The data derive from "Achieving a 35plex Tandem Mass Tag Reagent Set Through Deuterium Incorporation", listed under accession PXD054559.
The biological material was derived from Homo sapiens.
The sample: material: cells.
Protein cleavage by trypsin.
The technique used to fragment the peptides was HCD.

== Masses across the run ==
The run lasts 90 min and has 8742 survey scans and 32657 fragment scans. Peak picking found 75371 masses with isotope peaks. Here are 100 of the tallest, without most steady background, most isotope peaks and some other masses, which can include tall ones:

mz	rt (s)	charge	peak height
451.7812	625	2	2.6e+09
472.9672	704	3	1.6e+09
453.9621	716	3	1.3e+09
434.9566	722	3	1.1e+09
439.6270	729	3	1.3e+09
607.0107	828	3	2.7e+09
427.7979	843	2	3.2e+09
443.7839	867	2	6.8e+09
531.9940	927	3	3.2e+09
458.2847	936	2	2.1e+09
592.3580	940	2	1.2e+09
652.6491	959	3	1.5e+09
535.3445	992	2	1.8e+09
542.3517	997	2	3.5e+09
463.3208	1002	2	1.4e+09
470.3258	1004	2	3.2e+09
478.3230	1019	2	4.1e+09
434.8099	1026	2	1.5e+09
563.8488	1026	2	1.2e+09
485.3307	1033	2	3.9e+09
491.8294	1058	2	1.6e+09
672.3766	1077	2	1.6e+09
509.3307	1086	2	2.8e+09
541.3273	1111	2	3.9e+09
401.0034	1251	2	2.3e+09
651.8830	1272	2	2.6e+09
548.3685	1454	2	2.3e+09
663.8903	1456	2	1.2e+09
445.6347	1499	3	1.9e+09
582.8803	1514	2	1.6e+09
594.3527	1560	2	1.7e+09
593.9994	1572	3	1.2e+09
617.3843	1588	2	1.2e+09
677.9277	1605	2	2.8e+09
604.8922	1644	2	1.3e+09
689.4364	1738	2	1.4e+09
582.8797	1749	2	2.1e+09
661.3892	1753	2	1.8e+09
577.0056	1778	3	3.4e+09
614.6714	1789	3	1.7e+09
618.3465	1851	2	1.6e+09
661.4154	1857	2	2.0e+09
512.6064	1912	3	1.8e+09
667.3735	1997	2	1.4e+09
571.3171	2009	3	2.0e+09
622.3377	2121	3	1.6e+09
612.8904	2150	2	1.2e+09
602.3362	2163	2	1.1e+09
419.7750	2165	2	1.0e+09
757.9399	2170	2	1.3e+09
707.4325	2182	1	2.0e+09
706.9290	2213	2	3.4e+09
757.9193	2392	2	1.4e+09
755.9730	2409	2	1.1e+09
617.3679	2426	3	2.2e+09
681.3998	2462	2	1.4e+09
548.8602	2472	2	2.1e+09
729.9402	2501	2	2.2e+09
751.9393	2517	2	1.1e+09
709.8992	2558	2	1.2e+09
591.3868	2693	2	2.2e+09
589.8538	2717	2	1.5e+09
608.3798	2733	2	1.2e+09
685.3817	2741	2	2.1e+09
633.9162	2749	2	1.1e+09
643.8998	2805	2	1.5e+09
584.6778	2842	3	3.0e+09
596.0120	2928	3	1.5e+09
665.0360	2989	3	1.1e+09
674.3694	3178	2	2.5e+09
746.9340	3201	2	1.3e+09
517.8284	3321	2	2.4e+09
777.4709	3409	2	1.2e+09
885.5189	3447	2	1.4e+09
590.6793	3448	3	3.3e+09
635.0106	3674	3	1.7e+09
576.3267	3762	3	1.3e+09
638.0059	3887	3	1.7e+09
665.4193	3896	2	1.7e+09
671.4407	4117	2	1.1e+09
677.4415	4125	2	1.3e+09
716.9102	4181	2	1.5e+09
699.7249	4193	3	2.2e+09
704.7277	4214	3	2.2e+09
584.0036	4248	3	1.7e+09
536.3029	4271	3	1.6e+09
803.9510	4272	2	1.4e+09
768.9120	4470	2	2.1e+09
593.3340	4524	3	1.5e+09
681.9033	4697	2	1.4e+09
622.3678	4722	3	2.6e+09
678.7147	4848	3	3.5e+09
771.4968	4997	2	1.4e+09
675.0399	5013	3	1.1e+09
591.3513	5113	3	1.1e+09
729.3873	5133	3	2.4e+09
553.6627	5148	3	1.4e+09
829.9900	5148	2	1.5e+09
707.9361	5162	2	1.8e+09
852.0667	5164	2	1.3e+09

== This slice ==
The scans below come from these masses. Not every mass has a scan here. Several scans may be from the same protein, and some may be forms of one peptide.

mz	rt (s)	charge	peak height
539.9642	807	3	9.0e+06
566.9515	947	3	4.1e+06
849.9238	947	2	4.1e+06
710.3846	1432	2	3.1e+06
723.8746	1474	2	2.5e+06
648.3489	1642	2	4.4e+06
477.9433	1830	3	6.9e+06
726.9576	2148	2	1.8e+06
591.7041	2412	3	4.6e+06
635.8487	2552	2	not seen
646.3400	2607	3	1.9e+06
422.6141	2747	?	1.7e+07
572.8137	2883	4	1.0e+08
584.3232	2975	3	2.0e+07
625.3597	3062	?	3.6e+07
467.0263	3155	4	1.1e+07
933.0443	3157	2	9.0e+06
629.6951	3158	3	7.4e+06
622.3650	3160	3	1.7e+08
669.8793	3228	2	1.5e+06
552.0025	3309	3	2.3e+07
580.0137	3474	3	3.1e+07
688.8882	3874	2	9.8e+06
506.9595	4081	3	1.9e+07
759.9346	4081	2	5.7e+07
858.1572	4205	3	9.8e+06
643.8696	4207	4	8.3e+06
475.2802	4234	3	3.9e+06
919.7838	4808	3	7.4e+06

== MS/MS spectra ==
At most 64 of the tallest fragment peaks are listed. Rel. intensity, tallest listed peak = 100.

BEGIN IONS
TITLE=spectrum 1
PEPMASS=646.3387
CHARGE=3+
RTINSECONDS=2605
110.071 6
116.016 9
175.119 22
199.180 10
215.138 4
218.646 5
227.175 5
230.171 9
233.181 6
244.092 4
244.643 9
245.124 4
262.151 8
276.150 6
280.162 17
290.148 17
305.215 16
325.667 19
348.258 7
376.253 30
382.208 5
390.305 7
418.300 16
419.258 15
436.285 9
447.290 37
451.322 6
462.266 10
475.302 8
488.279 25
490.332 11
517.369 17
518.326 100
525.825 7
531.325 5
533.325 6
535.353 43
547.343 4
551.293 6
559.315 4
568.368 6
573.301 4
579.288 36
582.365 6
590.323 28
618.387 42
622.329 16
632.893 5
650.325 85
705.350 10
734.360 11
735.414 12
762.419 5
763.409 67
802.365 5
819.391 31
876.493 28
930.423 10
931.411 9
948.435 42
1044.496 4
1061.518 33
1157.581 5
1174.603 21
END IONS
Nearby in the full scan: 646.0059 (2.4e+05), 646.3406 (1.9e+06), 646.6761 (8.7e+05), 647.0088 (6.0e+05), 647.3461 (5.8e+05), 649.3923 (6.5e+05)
Candidate: (+304.21)-NC(+57.02)AILIENDQSISR
Confidence: 99%
Protein: Nibrin (NBN, O60934)
Explained peaks: y(1)+ = 175.119, IL-CO internal = 199.180, IL internal = 227.175, EN internal = 244.092, y(2)-NH3+ = 245.124, y(2)+ = 262.151, whole tag = 305.215, b(1)+ = 419.258, y(4)+ = 462.266, a(2)+ = 551.293, y(5)-NH3+ = 573.301, b(2)+ = 579.288, y(5)+ = 590.323, a(3)+ = 622.329, b(3)+ = 650.325, y(6)+ = 705.350, a(4)+ = 735.414, b(4)+ = 763.409, y(7)-NH3+ = 802.365, y(7)+ = 819.391, b(5)+ = 876.493, y(8)-H2O+ = 930.423, y(8)-NH3+ = 931.411, y(8)+ = 948.435, y(9)-NH3+ = 1044.496, y(9)+ = 1061.518, y(10)-NH3+ = 1157.581, y(10)+ = 1174.603

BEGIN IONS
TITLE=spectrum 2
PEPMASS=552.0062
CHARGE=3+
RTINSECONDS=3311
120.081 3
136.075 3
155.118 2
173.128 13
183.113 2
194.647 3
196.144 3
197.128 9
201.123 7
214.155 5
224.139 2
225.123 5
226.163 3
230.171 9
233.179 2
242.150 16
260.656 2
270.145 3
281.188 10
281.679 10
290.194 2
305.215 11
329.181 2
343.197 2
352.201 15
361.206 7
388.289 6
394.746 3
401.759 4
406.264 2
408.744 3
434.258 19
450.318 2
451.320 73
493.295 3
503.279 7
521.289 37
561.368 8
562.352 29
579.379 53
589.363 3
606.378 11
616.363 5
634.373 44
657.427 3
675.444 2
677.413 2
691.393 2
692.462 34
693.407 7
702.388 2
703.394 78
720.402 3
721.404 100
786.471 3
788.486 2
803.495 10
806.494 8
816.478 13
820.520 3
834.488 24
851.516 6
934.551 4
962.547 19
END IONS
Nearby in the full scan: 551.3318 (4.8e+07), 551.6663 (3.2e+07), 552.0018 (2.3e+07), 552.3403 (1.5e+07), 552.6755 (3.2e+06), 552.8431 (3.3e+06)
Candidate: (+304.21)-ESLSLQLQK(+304.21)
Confidence: 99%
Protein: Pericentrin (PCNT, O95613)
Explained peaks: SL-CO internal = 173.128, SL-H2O internal = 183.113, SL internal = 201.123, LQ-CO internal = 214.155, y(1)++ = 226.163, LQ internal = 242.150, y(2)-NH3++ = 281.679, y(2)++ = 290.194, whole tag = 305.215, SLQ internal = 329.181, a(1)+ = 406.264, b(1)+ = 434.258, y(1)+ = 451.320, a(2)+ = 493.295, b(2)-H2O+ = 503.279, b(2)+ = 521.289, y(2)-H2O+ = 561.368, y(2)-NH3+ = 562.352, y(2)+ = 579.379, a(3)+ = 606.378, b(3)-H2O+ = 616.363, b(3)+ = 634.373, y(3)+ = 692.462, a(4)+ = 693.407, b(4)-H2O+ = 703.394, b(4)+ = 721.404, y(4)-NH3+ = 803.495, a(5)+ = 806.494, b(5)-H2O+ = 816.478, y(4)+ = 820.520, b(5)+ = 834.488, a(6)+ = 934.551, b(6)+ = 962.547

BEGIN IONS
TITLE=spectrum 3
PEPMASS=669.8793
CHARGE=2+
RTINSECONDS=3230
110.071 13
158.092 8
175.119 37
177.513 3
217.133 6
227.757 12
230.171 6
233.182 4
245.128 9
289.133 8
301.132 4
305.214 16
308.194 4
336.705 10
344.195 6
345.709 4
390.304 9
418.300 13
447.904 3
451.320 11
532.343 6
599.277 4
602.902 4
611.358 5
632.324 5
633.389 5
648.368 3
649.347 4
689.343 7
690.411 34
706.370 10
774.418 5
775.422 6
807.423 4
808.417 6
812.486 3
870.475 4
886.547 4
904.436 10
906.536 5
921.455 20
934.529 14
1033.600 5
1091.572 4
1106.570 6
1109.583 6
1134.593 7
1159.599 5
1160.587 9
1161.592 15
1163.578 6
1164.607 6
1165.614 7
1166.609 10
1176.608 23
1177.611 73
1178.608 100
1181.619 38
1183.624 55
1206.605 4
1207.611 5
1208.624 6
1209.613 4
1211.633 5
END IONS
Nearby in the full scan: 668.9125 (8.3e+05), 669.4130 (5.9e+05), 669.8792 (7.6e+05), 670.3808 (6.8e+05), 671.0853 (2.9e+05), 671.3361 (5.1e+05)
Candidate: (+304.21)-INTGPFVMR
Confidence: 99%
Protein: DnaJ homolog subfamily A member 3, mitochondrial (DNAJA3, Q96EY1)
Explained peaks: y(1)-NH3+ = 158.092, y(1)+ = 175.119, y(2)-NH3+ = 289.133, whole tag = 305.214, PFV internal = 344.195, a(1)+ = 390.304, b(1)+ = 418.300, b(2)+ = 532.343, y(5)-NH3+ = 632.324, b(3)+ = 633.389, y(5)+ = 649.347, y(6)-NH3+ = 689.343, b(4)+ = 690.411, y(6)+ = 706.370, y(7)+ = 807.423, y(8)-NH3+ = 904.436, a(6)+ = 906.536, y(8)+ = 921.455, b(6)+ = 934.529, b(7)+ = 1033.600

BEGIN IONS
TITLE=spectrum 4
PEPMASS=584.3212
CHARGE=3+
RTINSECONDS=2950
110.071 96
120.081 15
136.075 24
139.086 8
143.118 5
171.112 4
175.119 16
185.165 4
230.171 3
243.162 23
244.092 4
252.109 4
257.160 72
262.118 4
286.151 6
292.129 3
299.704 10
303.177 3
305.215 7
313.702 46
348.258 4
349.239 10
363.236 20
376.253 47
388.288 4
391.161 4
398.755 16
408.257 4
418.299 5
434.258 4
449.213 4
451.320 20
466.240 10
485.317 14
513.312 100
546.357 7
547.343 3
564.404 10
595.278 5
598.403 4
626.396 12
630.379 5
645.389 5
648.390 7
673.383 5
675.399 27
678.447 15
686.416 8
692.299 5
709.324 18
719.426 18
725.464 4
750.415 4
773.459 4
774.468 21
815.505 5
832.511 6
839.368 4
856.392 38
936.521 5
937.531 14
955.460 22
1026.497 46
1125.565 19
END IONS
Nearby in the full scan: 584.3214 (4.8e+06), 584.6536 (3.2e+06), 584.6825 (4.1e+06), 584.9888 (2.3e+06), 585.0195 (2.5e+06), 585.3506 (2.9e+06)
Candidate: (+304.21)-AHLVAVFNEYQR
Confidence: 99%
Protein: Annexin A11 (ANXA11, P50995)
Explained peaks: imm H = 110.071, imm F = 120.081, imm Y = 136.075, VA-CO internal = 143.118, VA internal = 171.112, y(1)+ = 175.119, NE internal = 244.092, b(2)++ = 257.160, FN internal = 262.118, y(2)-NH3+ = 286.151, YQ internal = 292.129, y(2)+ = 303.177, whole tag = 305.215, b(3)++ = 313.702, a(1)+ = 348.258, b(4)++ = 363.236, b(1)+ = 376.253, FNE internal = 391.161, b(5)++ = 398.755, y(3)-NH3+ = 449.213, y(3)+ = 466.240, a(2)+ = 485.317, b(2)+ = 513.312, y(4)+ = 595.278, a(3)+ = 598.403, b(3)+ = 626.396, y(5)-NH3+ = 692.299, y(5)+ = 709.324, b(4)+ = 725.464, y(6)-NH3+ = 839.368, y(6)+ = 856.392, y(7)+ = 955.460, y(8)+ = 1026.497, y(9)+ = 1125.565

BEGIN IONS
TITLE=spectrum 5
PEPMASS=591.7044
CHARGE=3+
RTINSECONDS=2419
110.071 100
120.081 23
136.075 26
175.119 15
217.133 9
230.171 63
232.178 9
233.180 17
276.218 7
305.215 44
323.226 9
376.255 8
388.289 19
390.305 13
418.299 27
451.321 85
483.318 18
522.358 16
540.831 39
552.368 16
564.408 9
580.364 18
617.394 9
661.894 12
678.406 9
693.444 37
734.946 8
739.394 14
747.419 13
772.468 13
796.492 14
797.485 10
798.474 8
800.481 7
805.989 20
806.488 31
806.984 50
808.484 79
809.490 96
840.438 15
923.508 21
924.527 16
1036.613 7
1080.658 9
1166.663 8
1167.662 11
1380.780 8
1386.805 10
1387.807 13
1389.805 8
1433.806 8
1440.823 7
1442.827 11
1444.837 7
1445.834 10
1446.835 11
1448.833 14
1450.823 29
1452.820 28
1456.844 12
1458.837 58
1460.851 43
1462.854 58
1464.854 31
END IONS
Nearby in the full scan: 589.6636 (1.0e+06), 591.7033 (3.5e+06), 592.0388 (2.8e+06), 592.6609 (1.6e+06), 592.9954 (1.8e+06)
Candidate: (+304.21)-LK(+304.21)DDLEK(+304.21)
Confidence: 99%
Protein: Pericentrin (PCNT, O95613)
Explained peaks: whole tag = 305.215, a(1)+ = 390.305, b(1)+ = 418.299, y(1)+ = 451.321, b(3)++ = 483.318, b(4)++ = 540.831, y(2)+ = 580.364, b(6)++ = 661.894, y(6)++ = 678.406, y(3)+ = 693.444, y(5)+ = 923.508, b(4)+ = 1080.658

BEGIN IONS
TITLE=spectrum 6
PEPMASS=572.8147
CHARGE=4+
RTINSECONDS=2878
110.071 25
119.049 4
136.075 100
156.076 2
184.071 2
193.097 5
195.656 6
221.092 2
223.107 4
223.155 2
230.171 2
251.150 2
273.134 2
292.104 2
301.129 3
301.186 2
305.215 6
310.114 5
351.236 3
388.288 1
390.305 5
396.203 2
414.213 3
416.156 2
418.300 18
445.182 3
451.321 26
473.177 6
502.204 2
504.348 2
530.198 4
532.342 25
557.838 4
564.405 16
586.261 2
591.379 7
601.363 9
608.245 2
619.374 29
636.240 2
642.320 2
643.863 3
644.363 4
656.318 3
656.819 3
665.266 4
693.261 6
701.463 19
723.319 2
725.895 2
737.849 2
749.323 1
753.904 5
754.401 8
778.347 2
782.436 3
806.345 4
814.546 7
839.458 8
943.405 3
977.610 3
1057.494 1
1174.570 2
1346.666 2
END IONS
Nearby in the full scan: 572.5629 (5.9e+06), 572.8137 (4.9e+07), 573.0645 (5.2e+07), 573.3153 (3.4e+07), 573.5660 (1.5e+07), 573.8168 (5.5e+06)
Candidate: (+304.21)-INSYGYGDHYIHIK(+304.21)
Confidence: 99%
Protein: DnaJ homolog subfamily A member 3, mitochondrial (DNAJA3, Q96EY1)
Explained peaks: imm H = 110.071, imm Y = 136.075, YG-CO internal = 193.097, YG internal = 221.092, IH-CO internal = 223.155, IH internal = 251.150, HY-CO internal = 273.134, HY internal = 301.129, whole tag = 305.215, GDH internal = 310.114, y(3)++ = 351.236, a(1)+ = 390.305, HYI internal = 414.213, DHY internal = 416.156, b(1)+ = 418.300, y(1)+ = 451.321, YGDH internal = 473.177, a(2)+ = 504.348, b(2)+ = 532.342, y(6)++ = 557.838, y(2)+ = 564.405, a(3)+ = 591.379, b(3)-H2O+ = 601.363, b(3)+ = 619.374, y(8)++ = 643.863, y(8)++ 13C = 644.363, b(9)++ = 656.318, b(9)++ 13C = 656.819, y(3)+ = 701.463, b(10)++ = 737.849, y(10)++ = 753.904, y(10)++ 13C = 754.401, b(4)+ = 782.436, y(4)+ = 814.546, b(5)+ = 839.458, y(5)+ = 977.610, b(8)+ = 1174.570

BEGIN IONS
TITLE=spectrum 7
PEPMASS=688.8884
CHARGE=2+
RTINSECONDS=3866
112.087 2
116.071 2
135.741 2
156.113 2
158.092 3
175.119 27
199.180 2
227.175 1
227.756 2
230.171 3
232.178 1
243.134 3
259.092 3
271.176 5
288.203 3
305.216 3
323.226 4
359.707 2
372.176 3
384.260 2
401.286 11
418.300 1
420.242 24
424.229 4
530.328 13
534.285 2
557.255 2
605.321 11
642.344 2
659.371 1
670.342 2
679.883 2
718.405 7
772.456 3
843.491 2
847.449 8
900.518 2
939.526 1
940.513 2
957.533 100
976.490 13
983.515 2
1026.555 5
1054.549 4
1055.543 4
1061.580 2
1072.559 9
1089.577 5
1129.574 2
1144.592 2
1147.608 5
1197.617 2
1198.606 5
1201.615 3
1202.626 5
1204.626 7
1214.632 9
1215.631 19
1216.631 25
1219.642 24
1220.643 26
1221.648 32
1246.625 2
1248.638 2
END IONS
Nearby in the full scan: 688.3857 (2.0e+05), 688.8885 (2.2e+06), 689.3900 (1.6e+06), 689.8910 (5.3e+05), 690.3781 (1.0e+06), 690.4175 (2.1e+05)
Candidate: (+304.21)-DGQIEEILR
Confidence: 45%
Other candidates: (+304.21)-DGIQEEILR (30%)
The peaks leave doubt about the order of one residue pair.
Explained peaks under the best match: imm R-NH3 = 112.087, y(1)-NH3+ = 158.092, y(1)+ = 175.119, IL-CO internal = 199.180, IL internal = 227.175, IE internal = 243.134, EE internal = 259.092, y(2)-NH3+ = 271.176, y(2)+ = 288.203, whole tag = 305.216, IEE internal = 372.176, y(3)-NH3+ = 384.260, y(3)+ = 401.286, b(1)+ = 420.242, y(4)+ = 530.328, b(3)+ = 605.321, y(5)-NH3+ = 642.344, y(5)+ = 659.371, precursor-H2O++ = 679.883, b(4)+ = 718.405, y(6)+ = 772.456, b(5)+ = 847.449, y(7)+ = 900.518, y(8)-H2O+ = 939.526, y(8)-NH3+ = 940.513, y(8)+ = 957.533, b(6)+ = 976.490, a(7)+ = 1061.580, b(7)+ = 1089.577

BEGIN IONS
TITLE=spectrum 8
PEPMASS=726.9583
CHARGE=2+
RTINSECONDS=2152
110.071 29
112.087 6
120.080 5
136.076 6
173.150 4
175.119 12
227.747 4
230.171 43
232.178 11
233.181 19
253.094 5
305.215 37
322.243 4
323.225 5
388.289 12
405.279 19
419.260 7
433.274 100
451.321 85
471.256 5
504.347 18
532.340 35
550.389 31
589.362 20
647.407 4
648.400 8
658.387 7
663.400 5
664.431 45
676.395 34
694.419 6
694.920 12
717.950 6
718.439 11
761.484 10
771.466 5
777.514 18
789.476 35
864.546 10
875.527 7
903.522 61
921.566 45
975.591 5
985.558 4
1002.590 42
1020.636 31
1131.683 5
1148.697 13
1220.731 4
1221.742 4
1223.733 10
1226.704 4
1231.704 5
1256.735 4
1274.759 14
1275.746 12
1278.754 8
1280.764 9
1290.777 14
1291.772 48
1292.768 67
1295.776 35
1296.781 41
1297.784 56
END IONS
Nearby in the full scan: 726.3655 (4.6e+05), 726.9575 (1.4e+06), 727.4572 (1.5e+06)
Candidate: (+304.21)-QVGSLNVK(+304.21)
Confidence: 99%
Protein: Hydroxyacylglutathione hydrolase, mitochondrial (HAGH, Q16775)
Explained peaks: whole tag = 305.215, a(1)+ = 405.279, b(1)+ = 433.274, y(1)+ = 451.321, a(2)+ = 504.347, b(2)+ = 532.340, y(2)+ = 550.389, b(3)+ = 589.362, y(3)-NH3+ = 647.407, a(4)+ = 648.400, b(4)-H2O+ = 658.387, y(3)+ = 664.431, b(4)+ = 676.395, precursor-H2O++ = 717.950, precursor-NH3++ = 718.439, a(5)+ = 761.484, b(5)-H2O+ = 771.466, y(4)+ = 777.514, b(5)+ = 789.476, y(5)+ = 864.546, a(6)+ = 875.527, b(6)+ = 903.522, y(6)+ = 921.566, b(7)-NH3+ = 985.558, b(7)+ = 1002.590, y(7)+ = 1020.636

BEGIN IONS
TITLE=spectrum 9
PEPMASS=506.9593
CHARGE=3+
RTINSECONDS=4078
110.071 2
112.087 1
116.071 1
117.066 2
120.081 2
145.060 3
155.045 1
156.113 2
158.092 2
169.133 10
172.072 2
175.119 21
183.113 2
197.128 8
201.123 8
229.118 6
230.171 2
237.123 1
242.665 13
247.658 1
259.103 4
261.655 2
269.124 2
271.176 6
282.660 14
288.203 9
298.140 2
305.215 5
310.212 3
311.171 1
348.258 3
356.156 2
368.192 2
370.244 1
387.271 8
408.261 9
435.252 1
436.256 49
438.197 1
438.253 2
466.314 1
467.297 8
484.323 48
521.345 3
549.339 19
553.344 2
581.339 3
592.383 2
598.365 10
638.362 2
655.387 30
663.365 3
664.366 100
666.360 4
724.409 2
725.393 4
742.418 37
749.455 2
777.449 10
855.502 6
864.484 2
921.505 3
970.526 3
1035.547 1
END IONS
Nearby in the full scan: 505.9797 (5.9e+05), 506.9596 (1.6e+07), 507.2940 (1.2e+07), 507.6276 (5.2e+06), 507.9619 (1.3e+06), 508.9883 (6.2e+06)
Candidate: (+304.21)-MIDLSGNPVLR
Confidence: 99%
Protein: CDP-diacylglycerol--inositol 3-phosphatidyltransferase (CDIPT, O14735)
Explained peaks: imm R-NH3 = 112.087, SG-CO internal = 117.066, SG internal = 145.060, y(1)-NH3+ = 158.092, PV-CO internal = 169.133, GN internal = 172.072, y(1)+ = 175.119, LS-H2O internal = 183.113, PV internal = 197.128, LS internal = 201.123, ID internal = 229.118, y(4)++ = 242.665, SGN internal = 259.103, GNP internal = 269.124, y(2)-NH3+ = 271.176, y(2)+ = 288.203, whole tag = 305.215, PVL internal = 310.212, NPV internal = 311.171, SGNP internal = 356.156, GNPV internal = 368.192, y(3)-NH3+ = 370.244, y(3)+ = 387.271, a(1)+ = 408.261, b(1)+ = 436.256, y(4)-H2O+ = 466.314, y(4)-NH3+ = 467.297, y(4)+ = 484.323, a(2)+ = 521.345, b(2)+ = 549.339, y(5)-NH3+ = 581.339, y(5)+ = 598.365, y(6)-NH3+ = 638.362, y(6)+ = 655.387, b(3)+ = 664.366, y(7)-H2O+ = 724.409, y(7)-NH3+ = 725.393, y(7)+ = 742.418, a(4)+ = 749.455, b(4)+ = 777.449, y(8)+ = 855.502, b(5)+ = 864.484, b(6)+ = 921.505, y(9)+ = 970.526, b(7)+ = 1035.547

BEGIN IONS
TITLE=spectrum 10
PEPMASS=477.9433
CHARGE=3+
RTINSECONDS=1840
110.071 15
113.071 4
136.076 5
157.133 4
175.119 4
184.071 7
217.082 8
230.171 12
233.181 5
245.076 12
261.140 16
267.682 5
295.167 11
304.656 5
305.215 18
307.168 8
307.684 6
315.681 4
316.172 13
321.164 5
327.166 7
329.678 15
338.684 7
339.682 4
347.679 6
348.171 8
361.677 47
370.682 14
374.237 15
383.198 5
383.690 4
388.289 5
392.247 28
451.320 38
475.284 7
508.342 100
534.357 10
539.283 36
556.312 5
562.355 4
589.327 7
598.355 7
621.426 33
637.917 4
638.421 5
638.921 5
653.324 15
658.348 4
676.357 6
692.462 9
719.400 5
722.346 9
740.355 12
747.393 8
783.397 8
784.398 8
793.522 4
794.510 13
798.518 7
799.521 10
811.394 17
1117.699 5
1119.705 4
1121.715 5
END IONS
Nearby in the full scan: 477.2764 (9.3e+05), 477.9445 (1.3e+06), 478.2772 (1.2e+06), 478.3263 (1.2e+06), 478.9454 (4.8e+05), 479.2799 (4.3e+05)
Candidate: (+304.21)-SM(+15.99)NSALGK(+304.21)
Confidence: 99%
Protein: Aminoacyl tRNA synthase complex-interacting multifunctional protein 2 (AIMP2, Q13155)
Explained peaks: whole tag = 305.215, b(1)+ = 392.247, y(1)+ = 451.320, b(2)-CH4SO+ = 475.284, y(2)+ = 508.342, b(2)+ = 539.283, b(3)-CH4SO+ = 589.327, y(3)+ = 621.426, b(3)+ = 653.324, b(4)-CH4SO+ = 676.357, y(4)+ = 692.462, b(4)-H2O+ = 722.346, b(4)+ = 740.355, b(5)-CH4SO+ = 747.393, a(5)+ = 783.397, b(5)+ = 811.394

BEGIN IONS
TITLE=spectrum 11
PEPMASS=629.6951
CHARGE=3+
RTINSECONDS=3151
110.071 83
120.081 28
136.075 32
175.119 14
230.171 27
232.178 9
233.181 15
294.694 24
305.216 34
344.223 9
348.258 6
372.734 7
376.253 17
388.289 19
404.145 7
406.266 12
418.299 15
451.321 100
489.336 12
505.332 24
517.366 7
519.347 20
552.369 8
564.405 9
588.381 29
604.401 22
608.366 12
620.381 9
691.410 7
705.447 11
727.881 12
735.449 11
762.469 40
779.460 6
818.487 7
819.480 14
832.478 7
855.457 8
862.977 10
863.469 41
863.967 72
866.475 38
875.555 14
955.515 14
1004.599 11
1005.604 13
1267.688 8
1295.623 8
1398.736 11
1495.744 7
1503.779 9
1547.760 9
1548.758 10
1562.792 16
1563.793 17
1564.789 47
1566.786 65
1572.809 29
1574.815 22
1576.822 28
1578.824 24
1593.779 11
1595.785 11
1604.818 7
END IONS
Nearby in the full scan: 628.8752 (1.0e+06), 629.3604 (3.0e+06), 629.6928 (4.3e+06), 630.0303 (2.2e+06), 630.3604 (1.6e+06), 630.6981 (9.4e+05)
Candidate: (+304.21)-TVVTGIEM(+15.99)FHK(+304.21) via the M+1 peak
Confidence: 90%
Explained peaks: imm H = 110.071, imm F = 120.081, y(2)++ = 294.694, whole tag = 305.216, b(1)+ = 406.266, y(1)+ = 451.321, b(2)+ = 505.332, y(2)+ = 588.381, b(3)+ = 604.401, b(4)+ = 705.447, y(3)+ = 735.449, b(5)+ = 762.469, y(4)-CH4SO+ = 818.487, b(6)+ = 875.555, b(7)+ = 1004.599, b(7)+ 13C = 1005.604

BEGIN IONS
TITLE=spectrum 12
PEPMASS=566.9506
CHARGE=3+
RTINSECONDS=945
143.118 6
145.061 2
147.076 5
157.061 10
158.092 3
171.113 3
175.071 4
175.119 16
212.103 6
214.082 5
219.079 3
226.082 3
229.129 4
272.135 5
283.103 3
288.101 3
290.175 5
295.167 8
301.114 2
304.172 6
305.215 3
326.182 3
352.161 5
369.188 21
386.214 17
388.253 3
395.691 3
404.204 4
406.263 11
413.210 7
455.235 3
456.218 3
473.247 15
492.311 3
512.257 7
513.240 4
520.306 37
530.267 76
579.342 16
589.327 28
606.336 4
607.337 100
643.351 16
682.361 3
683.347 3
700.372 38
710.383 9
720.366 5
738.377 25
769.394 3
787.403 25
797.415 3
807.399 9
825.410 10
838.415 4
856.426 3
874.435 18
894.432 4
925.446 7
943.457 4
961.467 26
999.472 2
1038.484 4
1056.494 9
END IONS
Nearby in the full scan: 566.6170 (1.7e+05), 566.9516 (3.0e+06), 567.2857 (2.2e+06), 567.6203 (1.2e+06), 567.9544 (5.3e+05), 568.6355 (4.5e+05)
Candidate: (+304.21)-TNSMSSSGLGSPNR
Confidence: 99%
Protein: CCR4-NOT transcription complex subunit 2 (CNOT2, Q9NZN8)
Explained peaks: GL-CO internal = 143.118, SG internal = 145.061, SS-CO internal = 147.076, SS-H2O internal = 157.061, y(1)-NH3+ = 158.092, GL internal = 171.113, SS internal = 175.071, y(1)+ = 175.119, PN internal = 212.103, SM internal = 219.079, y(2)-NH3+ = 272.135, whole tag = 305.215, y(3)-NH3+ = 369.188, y(3)+ = 386.214, b(1)+ = 406.263, y(4)-H2O+ = 455.235, y(4)-NH3+ = 456.218, y(4)+ = 473.247, a(2)+ = 492.311, y(5)-H2O+ = 512.257, y(5)-NH3+ = 513.240, b(2)+ = 520.306, y(5)+ = 530.267, a(3)+ = 579.342, b(3)-H2O+ = 589.327, b(3)+ = 607.337, y(6)+ = 643.351, y(7)-H2O+ = 682.361, y(7)-NH3+ = 683.347, y(7)+ = 700.372, a(4)+ = 710.383, b(4)-H2O+ = 720.366, b(4)+ = 738.377, y(8)-H2O+ = 769.394, y(8)+ = 787.403, a(5)+ = 797.415, b(5)-H2O+ = 807.399, b(5)+ = 825.410, y(9)-H2O+ = 856.426, y(9)+ = 874.435, b(6)-H2O+ = 894.432, y(10)-H2O+ = 943.457, y(10)+ = 961.467, b(7)+ = 999.472, b(8)-H2O+ = 1038.484, b(8)+ = 1056.494

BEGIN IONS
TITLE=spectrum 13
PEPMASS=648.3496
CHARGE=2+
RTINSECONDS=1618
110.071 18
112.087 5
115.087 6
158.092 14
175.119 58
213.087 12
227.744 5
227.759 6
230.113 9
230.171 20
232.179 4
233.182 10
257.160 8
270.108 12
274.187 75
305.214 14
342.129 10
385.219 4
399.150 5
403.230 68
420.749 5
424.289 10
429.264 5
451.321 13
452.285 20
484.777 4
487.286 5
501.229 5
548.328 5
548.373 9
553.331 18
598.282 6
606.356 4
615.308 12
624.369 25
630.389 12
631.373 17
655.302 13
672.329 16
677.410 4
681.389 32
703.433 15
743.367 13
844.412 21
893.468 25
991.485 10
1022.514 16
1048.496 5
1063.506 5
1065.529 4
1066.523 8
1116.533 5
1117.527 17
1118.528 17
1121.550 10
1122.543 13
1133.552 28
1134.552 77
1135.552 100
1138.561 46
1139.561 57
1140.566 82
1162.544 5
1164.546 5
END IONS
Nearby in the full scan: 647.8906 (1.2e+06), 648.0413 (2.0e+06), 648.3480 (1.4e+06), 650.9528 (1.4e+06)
Candidate: (+304.21)-FTAGPDEVR
Confidence: 99%
Protein: Obg-like ATPase 1 (OLA1, Q9NTK5)
Explained peaks: imm R-NH3 = 112.087, y(1)-NH3+ = 158.092, y(1)+ = 175.119, TAG internal = 230.113, y(2)-NH3+ = 257.160, GPD internal = 270.108, y(2)+ = 274.187, whole tag = 305.214, PDE internal = 342.129, y(3)-H2O+ = 385.219, GPDE internal = 399.150, y(3)+ = 403.230, a(1)+ = 424.289, b(1)+ = 452.285, y(4)-NH3+ = 501.229, b(2)+ = 553.331, y(5)-NH3+ = 598.282, b(3)-H2O+ = 606.356, y(5)+ = 615.308, b(3)+ = 624.369, y(6)-NH3+ = 655.302, y(6)+ = 672.329, b(4)+ = 681.389, y(7)+ = 743.367, y(8)+ = 844.412, b(6)+ = 893.468, b(7)+ = 1022.514

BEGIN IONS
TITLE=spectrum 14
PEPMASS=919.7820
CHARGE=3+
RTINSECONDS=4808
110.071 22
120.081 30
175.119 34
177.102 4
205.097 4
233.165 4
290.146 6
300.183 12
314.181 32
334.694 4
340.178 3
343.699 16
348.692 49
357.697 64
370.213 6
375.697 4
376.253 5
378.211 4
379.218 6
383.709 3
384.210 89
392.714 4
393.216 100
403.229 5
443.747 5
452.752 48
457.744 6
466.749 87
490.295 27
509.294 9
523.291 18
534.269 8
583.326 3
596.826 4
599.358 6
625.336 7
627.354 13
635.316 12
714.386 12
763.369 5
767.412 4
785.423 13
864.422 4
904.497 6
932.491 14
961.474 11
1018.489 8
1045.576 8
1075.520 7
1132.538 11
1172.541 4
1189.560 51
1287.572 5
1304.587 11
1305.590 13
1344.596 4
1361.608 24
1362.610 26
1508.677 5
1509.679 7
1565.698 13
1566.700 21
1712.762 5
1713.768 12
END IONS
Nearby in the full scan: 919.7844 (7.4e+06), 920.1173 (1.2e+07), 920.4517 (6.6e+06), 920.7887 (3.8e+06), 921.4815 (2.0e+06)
Candidate: (+304.21)-ANHSAFLFGFGDGGGGPTQTMLDR
Confidence: 99%
Protein: Alpha-mannosidase 2C1 (MAN2C1, Q9NTJ4)
Explained peaks: imm H = 110.071, imm F = 120.081, y(1)+ = 175.119, FG-CO internal = 177.102, FG internal = 205.097, y(2)+ = 290.146, b(3)++ = 314.181, b(4)-H2O++ = 348.692, b(4)++ = 357.697, b(1)+ = 376.253, b(5)-H2O++ = 384.210, b(5)++ = 393.216, y(3)+ = 403.229, b(6)-H2O++ = 457.744, b(6)++ = 466.749, b(2)+ = 490.295, b(7)++ = 523.291, y(4)+ = 534.269, b(8)++ = 596.826, a(3)+ = 599.358, b(9)++ = 625.336, b(3)+ = 627.354, y(5)+ = 635.316, b(4)+ = 714.386, y(6)+ = 763.369, b(5)-H2O+ = 767.412, b(5)+ = 785.423, y(7)+ = 864.422, a(6)+ = 904.497, b(6)+ = 932.491, y(8)+ = 961.474, y(9)+ = 1018.489, b(7)+ = 1045.576, y(10)+ = 1075.520, y(11)+ = 1132.538, y(12)-NH3+ = 1172.541, y(12)+ = 1189.560, y(13)-NH3+ = 1287.572, y(13)+ = 1304.587, y(13)+ 13C = 1305.590, y(14)-NH3+ = 1344.596, y(14)+ = 1361.608, y(14)+ 13C = 1362.610, y(15)+ = 1508.677, y(15)+ 13C = 1509.679, y(16)+ = 1565.698, y(16)+ 13C = 1566.700, y(17)+ = 1712.762

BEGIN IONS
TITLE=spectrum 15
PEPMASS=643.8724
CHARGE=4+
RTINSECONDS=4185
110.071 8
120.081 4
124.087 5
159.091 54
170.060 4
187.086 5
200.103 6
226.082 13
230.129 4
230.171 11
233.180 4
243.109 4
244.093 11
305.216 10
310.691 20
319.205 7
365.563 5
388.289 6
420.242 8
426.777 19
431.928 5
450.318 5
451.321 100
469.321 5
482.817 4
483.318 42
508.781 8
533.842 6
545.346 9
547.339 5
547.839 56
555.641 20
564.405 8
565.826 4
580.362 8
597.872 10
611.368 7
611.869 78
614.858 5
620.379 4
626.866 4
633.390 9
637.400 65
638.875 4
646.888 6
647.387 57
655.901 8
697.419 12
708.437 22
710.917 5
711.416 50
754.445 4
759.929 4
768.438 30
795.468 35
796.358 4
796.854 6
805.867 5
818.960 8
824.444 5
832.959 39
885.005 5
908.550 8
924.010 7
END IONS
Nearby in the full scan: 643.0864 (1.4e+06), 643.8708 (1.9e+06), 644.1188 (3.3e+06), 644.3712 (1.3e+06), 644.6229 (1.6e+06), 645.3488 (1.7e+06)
Candidate: (+304.21)-DK(+304.21)LEQAQNELSAWK(+304.21)
Confidence: 99%
Protein: Pre-mRNA-splicing regulator WTAP (WTAP, Q15007)
Explained peaks: imm W = 159.091, QA internal = 200.103, NE-H2O internal = 226.082, QN internal = 243.109, NE internal = 244.093, whole tag = 305.216, y(2)-NH3++ = 310.691, y(2)++ = 319.205, b(1)+ = 420.242, b(2)++ = 426.777, y(1)+ = 451.321, b(3)++ = 483.318, b(4)++ = 547.839, b(5)++ = 611.869, y(2)-NH3+ = 620.379, y(2)+ = 637.400, b(6)-NH3++ = 638.875, b(6)++ = 647.387, y(3)+ = 708.437, b(7)++ = 711.416, b(8)-NH3++ = 759.929, b(8)++ = 768.438, y(4)+ = 795.468, b(9)-NH3++ = 824.444, b(9)++ = 832.959, y(5)+ = 908.550, b(11)-H2O++ = 924.010

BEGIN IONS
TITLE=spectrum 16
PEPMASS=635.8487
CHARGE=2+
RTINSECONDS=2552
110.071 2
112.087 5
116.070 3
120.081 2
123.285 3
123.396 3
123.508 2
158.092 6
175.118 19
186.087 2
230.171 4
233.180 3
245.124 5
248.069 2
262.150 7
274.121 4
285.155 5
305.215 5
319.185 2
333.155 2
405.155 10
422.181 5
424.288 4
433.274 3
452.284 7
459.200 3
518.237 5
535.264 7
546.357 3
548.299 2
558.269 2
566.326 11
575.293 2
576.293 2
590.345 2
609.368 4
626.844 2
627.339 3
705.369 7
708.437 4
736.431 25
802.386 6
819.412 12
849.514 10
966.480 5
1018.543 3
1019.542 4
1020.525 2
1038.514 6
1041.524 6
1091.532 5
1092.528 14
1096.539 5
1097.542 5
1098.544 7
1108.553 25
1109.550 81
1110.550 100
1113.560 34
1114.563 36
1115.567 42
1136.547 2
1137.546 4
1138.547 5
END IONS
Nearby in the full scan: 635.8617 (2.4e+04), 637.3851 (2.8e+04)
Candidate: (+304.21)-FNAVLC(+57.02)SR
Confidence: 99%
Protein: Annexin A11 (ANXA11, P50995)
Explained peaks: imm R-NH3 = 112.087, imm F = 120.081, y(1)-NH3+ = 158.092, y(1)+ = 175.118, y(2)-NH3+ = 245.124, y(2)+ = 262.150, NAV internal = 285.155, whole tag = 305.215, y(3)-NH3+ = 405.155, y(3)+ = 422.181, a(1)+ = 424.288, b(1)+ = 452.284, y(4)-NH3+ = 518.237, y(4)+ = 535.264, b(2)+ = 566.326, a(3)+ = 609.368, precursor-H2O++ = 626.844, precursor-NH3++ = 627.339, y(6)+ = 705.369, a(4)+ = 708.437, b(4)+ = 736.431, y(7)-NH3+ = 802.386, y(7)+ = 819.412, b(5)+ = 849.514

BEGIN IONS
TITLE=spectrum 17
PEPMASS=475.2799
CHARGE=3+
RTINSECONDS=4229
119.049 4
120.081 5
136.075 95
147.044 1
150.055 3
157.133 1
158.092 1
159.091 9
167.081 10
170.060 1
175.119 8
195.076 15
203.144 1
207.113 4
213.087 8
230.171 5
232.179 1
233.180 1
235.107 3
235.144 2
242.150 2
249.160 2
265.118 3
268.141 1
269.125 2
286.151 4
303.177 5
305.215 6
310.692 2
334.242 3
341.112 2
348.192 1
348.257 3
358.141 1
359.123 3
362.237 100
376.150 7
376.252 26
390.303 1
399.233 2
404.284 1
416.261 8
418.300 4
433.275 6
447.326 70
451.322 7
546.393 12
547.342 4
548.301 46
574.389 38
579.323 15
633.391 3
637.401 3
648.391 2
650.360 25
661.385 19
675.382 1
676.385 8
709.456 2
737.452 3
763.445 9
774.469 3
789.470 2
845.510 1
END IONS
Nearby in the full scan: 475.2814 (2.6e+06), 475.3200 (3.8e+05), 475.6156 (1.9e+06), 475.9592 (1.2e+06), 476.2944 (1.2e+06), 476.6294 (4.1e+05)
Candidate: (+304.21)-QDLLAYLQR
Confidence: 99%
Protein: Catenin alpha-1 (CTNNA1, P35221) (or a close relative)
Explained peaks: imm Y = 136.075, y(1)-NH3+ = 158.092, y(1)+ = 175.119, y(2)-NH3+ = 286.151, y(2)+ = 303.177, whole tag = 305.215, LAY internal = 348.192, y(3)-NH3+ = 399.233, y(3)+ = 416.261, b(1)+ = 433.275, b(2)+ = 548.301, y(4)+ = 579.323, a(3)+ = 633.391, y(5)+ = 650.360, b(3)+ = 661.385, y(6)+ = 763.445, b(4)+ = 774.469, b(5)+ = 845.510

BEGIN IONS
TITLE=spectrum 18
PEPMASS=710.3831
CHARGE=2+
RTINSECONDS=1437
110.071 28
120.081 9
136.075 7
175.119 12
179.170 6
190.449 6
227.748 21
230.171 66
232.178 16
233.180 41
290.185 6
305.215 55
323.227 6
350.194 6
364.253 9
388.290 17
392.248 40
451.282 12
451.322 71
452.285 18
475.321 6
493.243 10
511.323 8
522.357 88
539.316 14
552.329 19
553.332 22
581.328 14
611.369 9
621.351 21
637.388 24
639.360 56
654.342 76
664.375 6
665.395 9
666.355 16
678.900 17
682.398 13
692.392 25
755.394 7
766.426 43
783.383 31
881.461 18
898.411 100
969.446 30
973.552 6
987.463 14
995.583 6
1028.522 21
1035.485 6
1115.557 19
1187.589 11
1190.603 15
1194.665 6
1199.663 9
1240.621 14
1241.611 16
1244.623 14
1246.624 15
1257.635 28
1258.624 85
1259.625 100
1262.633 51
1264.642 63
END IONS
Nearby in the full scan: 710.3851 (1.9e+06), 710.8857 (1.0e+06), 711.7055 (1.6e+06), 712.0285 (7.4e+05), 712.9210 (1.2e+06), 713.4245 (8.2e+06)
Candidate: (+304.21)-SFDEDAK(+304.21)
Confidence: 99%
Protein: Chromatin-remodeling ATPase INO80 (INO80, Q9ULG1)
Explained peaks: imm F = 120.081, whole tag = 305.215, a(1)+ = 364.253, b(1)+ = 392.248, y(1)+ = 451.322, a(2)+ = 511.323, y(2)+ = 522.357, b(2)+ = 539.316, y(3)+ = 637.388, b(3)+ = 654.342, a(4)+ = 755.394, y(4)+ = 766.426, b(4)+ = 783.383, y(5)+ = 881.461, b(5)+ = 898.411, b(6)+ = 969.446, y(6)+ = 1028.522

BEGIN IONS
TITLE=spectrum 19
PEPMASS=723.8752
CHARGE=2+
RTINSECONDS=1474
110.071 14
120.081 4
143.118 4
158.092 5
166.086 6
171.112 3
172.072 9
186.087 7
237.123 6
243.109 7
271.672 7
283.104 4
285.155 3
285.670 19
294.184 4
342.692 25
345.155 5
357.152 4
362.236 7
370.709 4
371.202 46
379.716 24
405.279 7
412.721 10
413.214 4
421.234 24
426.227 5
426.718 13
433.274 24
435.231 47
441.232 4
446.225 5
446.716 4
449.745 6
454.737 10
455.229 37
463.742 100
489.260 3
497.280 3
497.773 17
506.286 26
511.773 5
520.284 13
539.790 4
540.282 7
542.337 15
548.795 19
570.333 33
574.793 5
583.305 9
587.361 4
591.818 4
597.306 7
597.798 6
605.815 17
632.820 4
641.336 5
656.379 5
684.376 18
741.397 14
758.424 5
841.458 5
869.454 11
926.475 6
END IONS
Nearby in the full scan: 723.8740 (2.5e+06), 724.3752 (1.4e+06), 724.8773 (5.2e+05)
Candidate: (+304.21)-GAHNGQGLGNAF
Confidence: 99%
Protein: Obg-like ATPase 1 (OLA1, Q9NTK5)
Explained peaks: imm H = 110.071, imm F = 120.081, GL-CO internal = 143.118, GQ-CO internal = 158.092, y(1)+ = 166.086, GL internal = 171.112, NG internal = 172.072, GQ internal = 186.087, y(2)+ = 237.123, GQG internal = 243.109, LGN internal = 285.155, NGQG internal = 357.152, b(1)+ = 362.236, a(2)+ = 405.279, b(6)-H2O++ = 426.227, b(6)-NH3++ = 426.718, b(2)+ = 433.274, b(6)++ = 435.231, b(7)-H2O++ = 454.737, b(7)-NH3++ = 455.229, b(7)++ = 463.742, b(8)-NH3++ = 511.773, b(8)++ = 520.284, b(9)-H2O++ = 539.790, b(9)-NH3++ = 540.282, a(3)+ = 542.337, b(9)++ = 548.795, b(3)+ = 570.333, b(10)-NH3++ = 597.306, b(10)++ = 605.815, b(11)-NH3++ = 632.820, b(11)++ = 641.336, a(4)+ = 656.379, b(4)+ = 684.376, b(5)+ = 741.397, a(6)+ = 841.458, b(6)+ = 869.454, b(7)+ = 926.475

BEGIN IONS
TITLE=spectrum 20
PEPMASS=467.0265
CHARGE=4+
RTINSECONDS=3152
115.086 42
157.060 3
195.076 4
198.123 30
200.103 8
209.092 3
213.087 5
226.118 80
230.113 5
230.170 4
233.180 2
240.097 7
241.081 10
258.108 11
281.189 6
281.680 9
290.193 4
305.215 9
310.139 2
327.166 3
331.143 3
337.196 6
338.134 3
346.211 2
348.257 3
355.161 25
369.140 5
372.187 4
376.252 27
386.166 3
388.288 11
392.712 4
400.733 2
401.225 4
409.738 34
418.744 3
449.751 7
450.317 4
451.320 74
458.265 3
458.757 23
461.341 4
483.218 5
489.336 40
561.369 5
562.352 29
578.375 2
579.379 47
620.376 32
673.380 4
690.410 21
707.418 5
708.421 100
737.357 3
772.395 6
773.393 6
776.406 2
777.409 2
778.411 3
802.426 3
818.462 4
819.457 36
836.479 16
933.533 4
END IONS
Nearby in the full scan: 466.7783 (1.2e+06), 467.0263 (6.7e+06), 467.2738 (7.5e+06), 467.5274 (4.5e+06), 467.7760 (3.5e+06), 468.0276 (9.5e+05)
Candidate: (+304.21)-AIMAQLPQEQK(+304.21)
Confidence: 99%
Protein: Catenin alpha-1 (CTNNA1, P35221)
Explained peaks: PQ-CO internal = 198.123, AQ internal = 200.103, PQ internal = 226.118, QE-CO internal = 230.113, QE-H2O internal = 240.097, QE internal = 258.108, y(2)-NH3++ = 281.680, y(2)++ = 290.193, whole tag = 305.215, MAQ internal = 331.143, a(1)+ = 348.257, PQE internal = 355.161, b(1)+ = 376.252, QEQ internal = 386.166, y(4)-H2O++ = 409.738, y(4)++ = 418.744, y(1)+ = 451.320, y(5)-H2O++ = 458.265, y(5)-NH3++ = 458.757, a(2)+ = 461.341, PQEQ internal = 483.218, b(2)+ = 489.336, y(2)-H2O+ = 561.369, y(2)-NH3+ = 562.352, y(2)+ = 579.379, b(3)+ = 620.376, y(3)-H2O+ = 690.410, y(3)+ = 708.421, y(4)-H2O+ = 818.462, y(4)+ = 836.479, y(5)+ = 933.533

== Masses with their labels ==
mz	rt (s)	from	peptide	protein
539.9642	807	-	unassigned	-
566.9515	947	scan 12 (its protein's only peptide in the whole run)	(+304.21)-TNSMSSSGLGSPNR	CNOT2 (rests on one peptide)
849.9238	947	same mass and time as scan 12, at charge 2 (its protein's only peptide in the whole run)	(+304.21)-TNSMSSSGLGSPNR	CNOT2 (rests on one peptide)
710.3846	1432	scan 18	(+304.21)-SFDEDAK(+304.21)	INO80
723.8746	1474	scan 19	(+304.21)-GAHNGQGLGNAF	OLA1
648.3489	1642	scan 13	(+304.21)-FTAGPDEVR	OLA1
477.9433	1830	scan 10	(+304.21)-SM(+15.99)NSALGK(+304.21)	AIMP2
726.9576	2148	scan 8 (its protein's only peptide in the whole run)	(+304.21)-QVGSLNVK(+304.21)	HAGH (rests on one peptide)
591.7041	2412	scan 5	(+304.21)-LK(+304.21)DDLEK(+304.21)	PCNT
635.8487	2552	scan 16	(+304.21)-FNAVLC(+57.02)SR	ANXA11
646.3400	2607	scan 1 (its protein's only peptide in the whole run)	(+304.21)-NC(+57.02)AILIENDQSISR	NBN (rests on one peptide)
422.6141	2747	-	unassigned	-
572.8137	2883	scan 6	(+304.21)-INSYGYGDHYIHIK(+304.21)	DNAJA3
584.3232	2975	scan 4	(+304.21)-AHLVAVFNEYQR	ANXA11
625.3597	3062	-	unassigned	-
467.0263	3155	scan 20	(+304.21)-AIMAQLPQEQK(+304.21)	CTNNA1
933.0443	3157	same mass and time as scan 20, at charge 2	(+304.21)-AIMAQLPQEQK(+304.21)	CTNNA1
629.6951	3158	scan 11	(+304.21)-TVVTGIEM(+15.99)FHK(+304.21) via the M+1 peak	-
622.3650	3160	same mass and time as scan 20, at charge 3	(+304.21)-AIMAQLPQEQK(+304.21)	CTNNA1
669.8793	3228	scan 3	(+304.21)-INTGPFVMR	DNAJA3
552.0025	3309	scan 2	(+304.21)-ESLSLQLQK(+304.21)	PCNT
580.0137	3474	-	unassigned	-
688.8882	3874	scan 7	(+304.21)-DGQIEEILR (only a guess)	-
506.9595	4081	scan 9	(+304.21)-MIDLSGNPVLR	CDIPT
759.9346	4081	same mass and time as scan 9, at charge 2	(+304.21)-MIDLSGNPVLR	CDIPT
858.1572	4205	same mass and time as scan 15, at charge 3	(+304.21)-DK(+304.21)LEQAQNELSAWK(+304.21)	WTAP
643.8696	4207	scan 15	(+304.21)-DK(+304.21)LEQAQNELSAWK(+304.21)	WTAP
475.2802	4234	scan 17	(+304.21)-QDLLAYLQR	CTNNA1 (or a close relative)
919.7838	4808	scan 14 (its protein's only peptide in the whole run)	(+304.21)-ANHSAFLFGFGDGGGGPTQTMLDR	MAN2C1 (rests on one peptide)

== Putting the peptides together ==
- Scans 2 and 5: 2 peptides of Pericentrin (PCNT, O95613). These scans cover residues 712-718 and 1089-1097 of its 3336 residues.
- Scans 3 and 6: 2 peptides of DnaJ homolog subfamily A member 3, mitochondrial (DNAJA3, Q96EY1). These scans cover residues 264-272 and 396-409 of its 480 residues.
- Scans 4 and 16: 2 peptides of Annexin A11 (ANXA11, P50995). These scans cover residues 379-386 and 389-400 of its 505 residues.
- Scans 13 and 19: 2 peptides of Obg-like ATPase 1 (OLA1, Q9NTK5). These scans cover residues 99-110 and 309-317 of its 396 residues.
- Scans 17 and 20: 2 peptides of Catenin alpha-1 (CTNNA1, P35221). These scans cover residues 671-681 and 774-782 of its 906 residues. 1 of the peptides could also come from a close relative.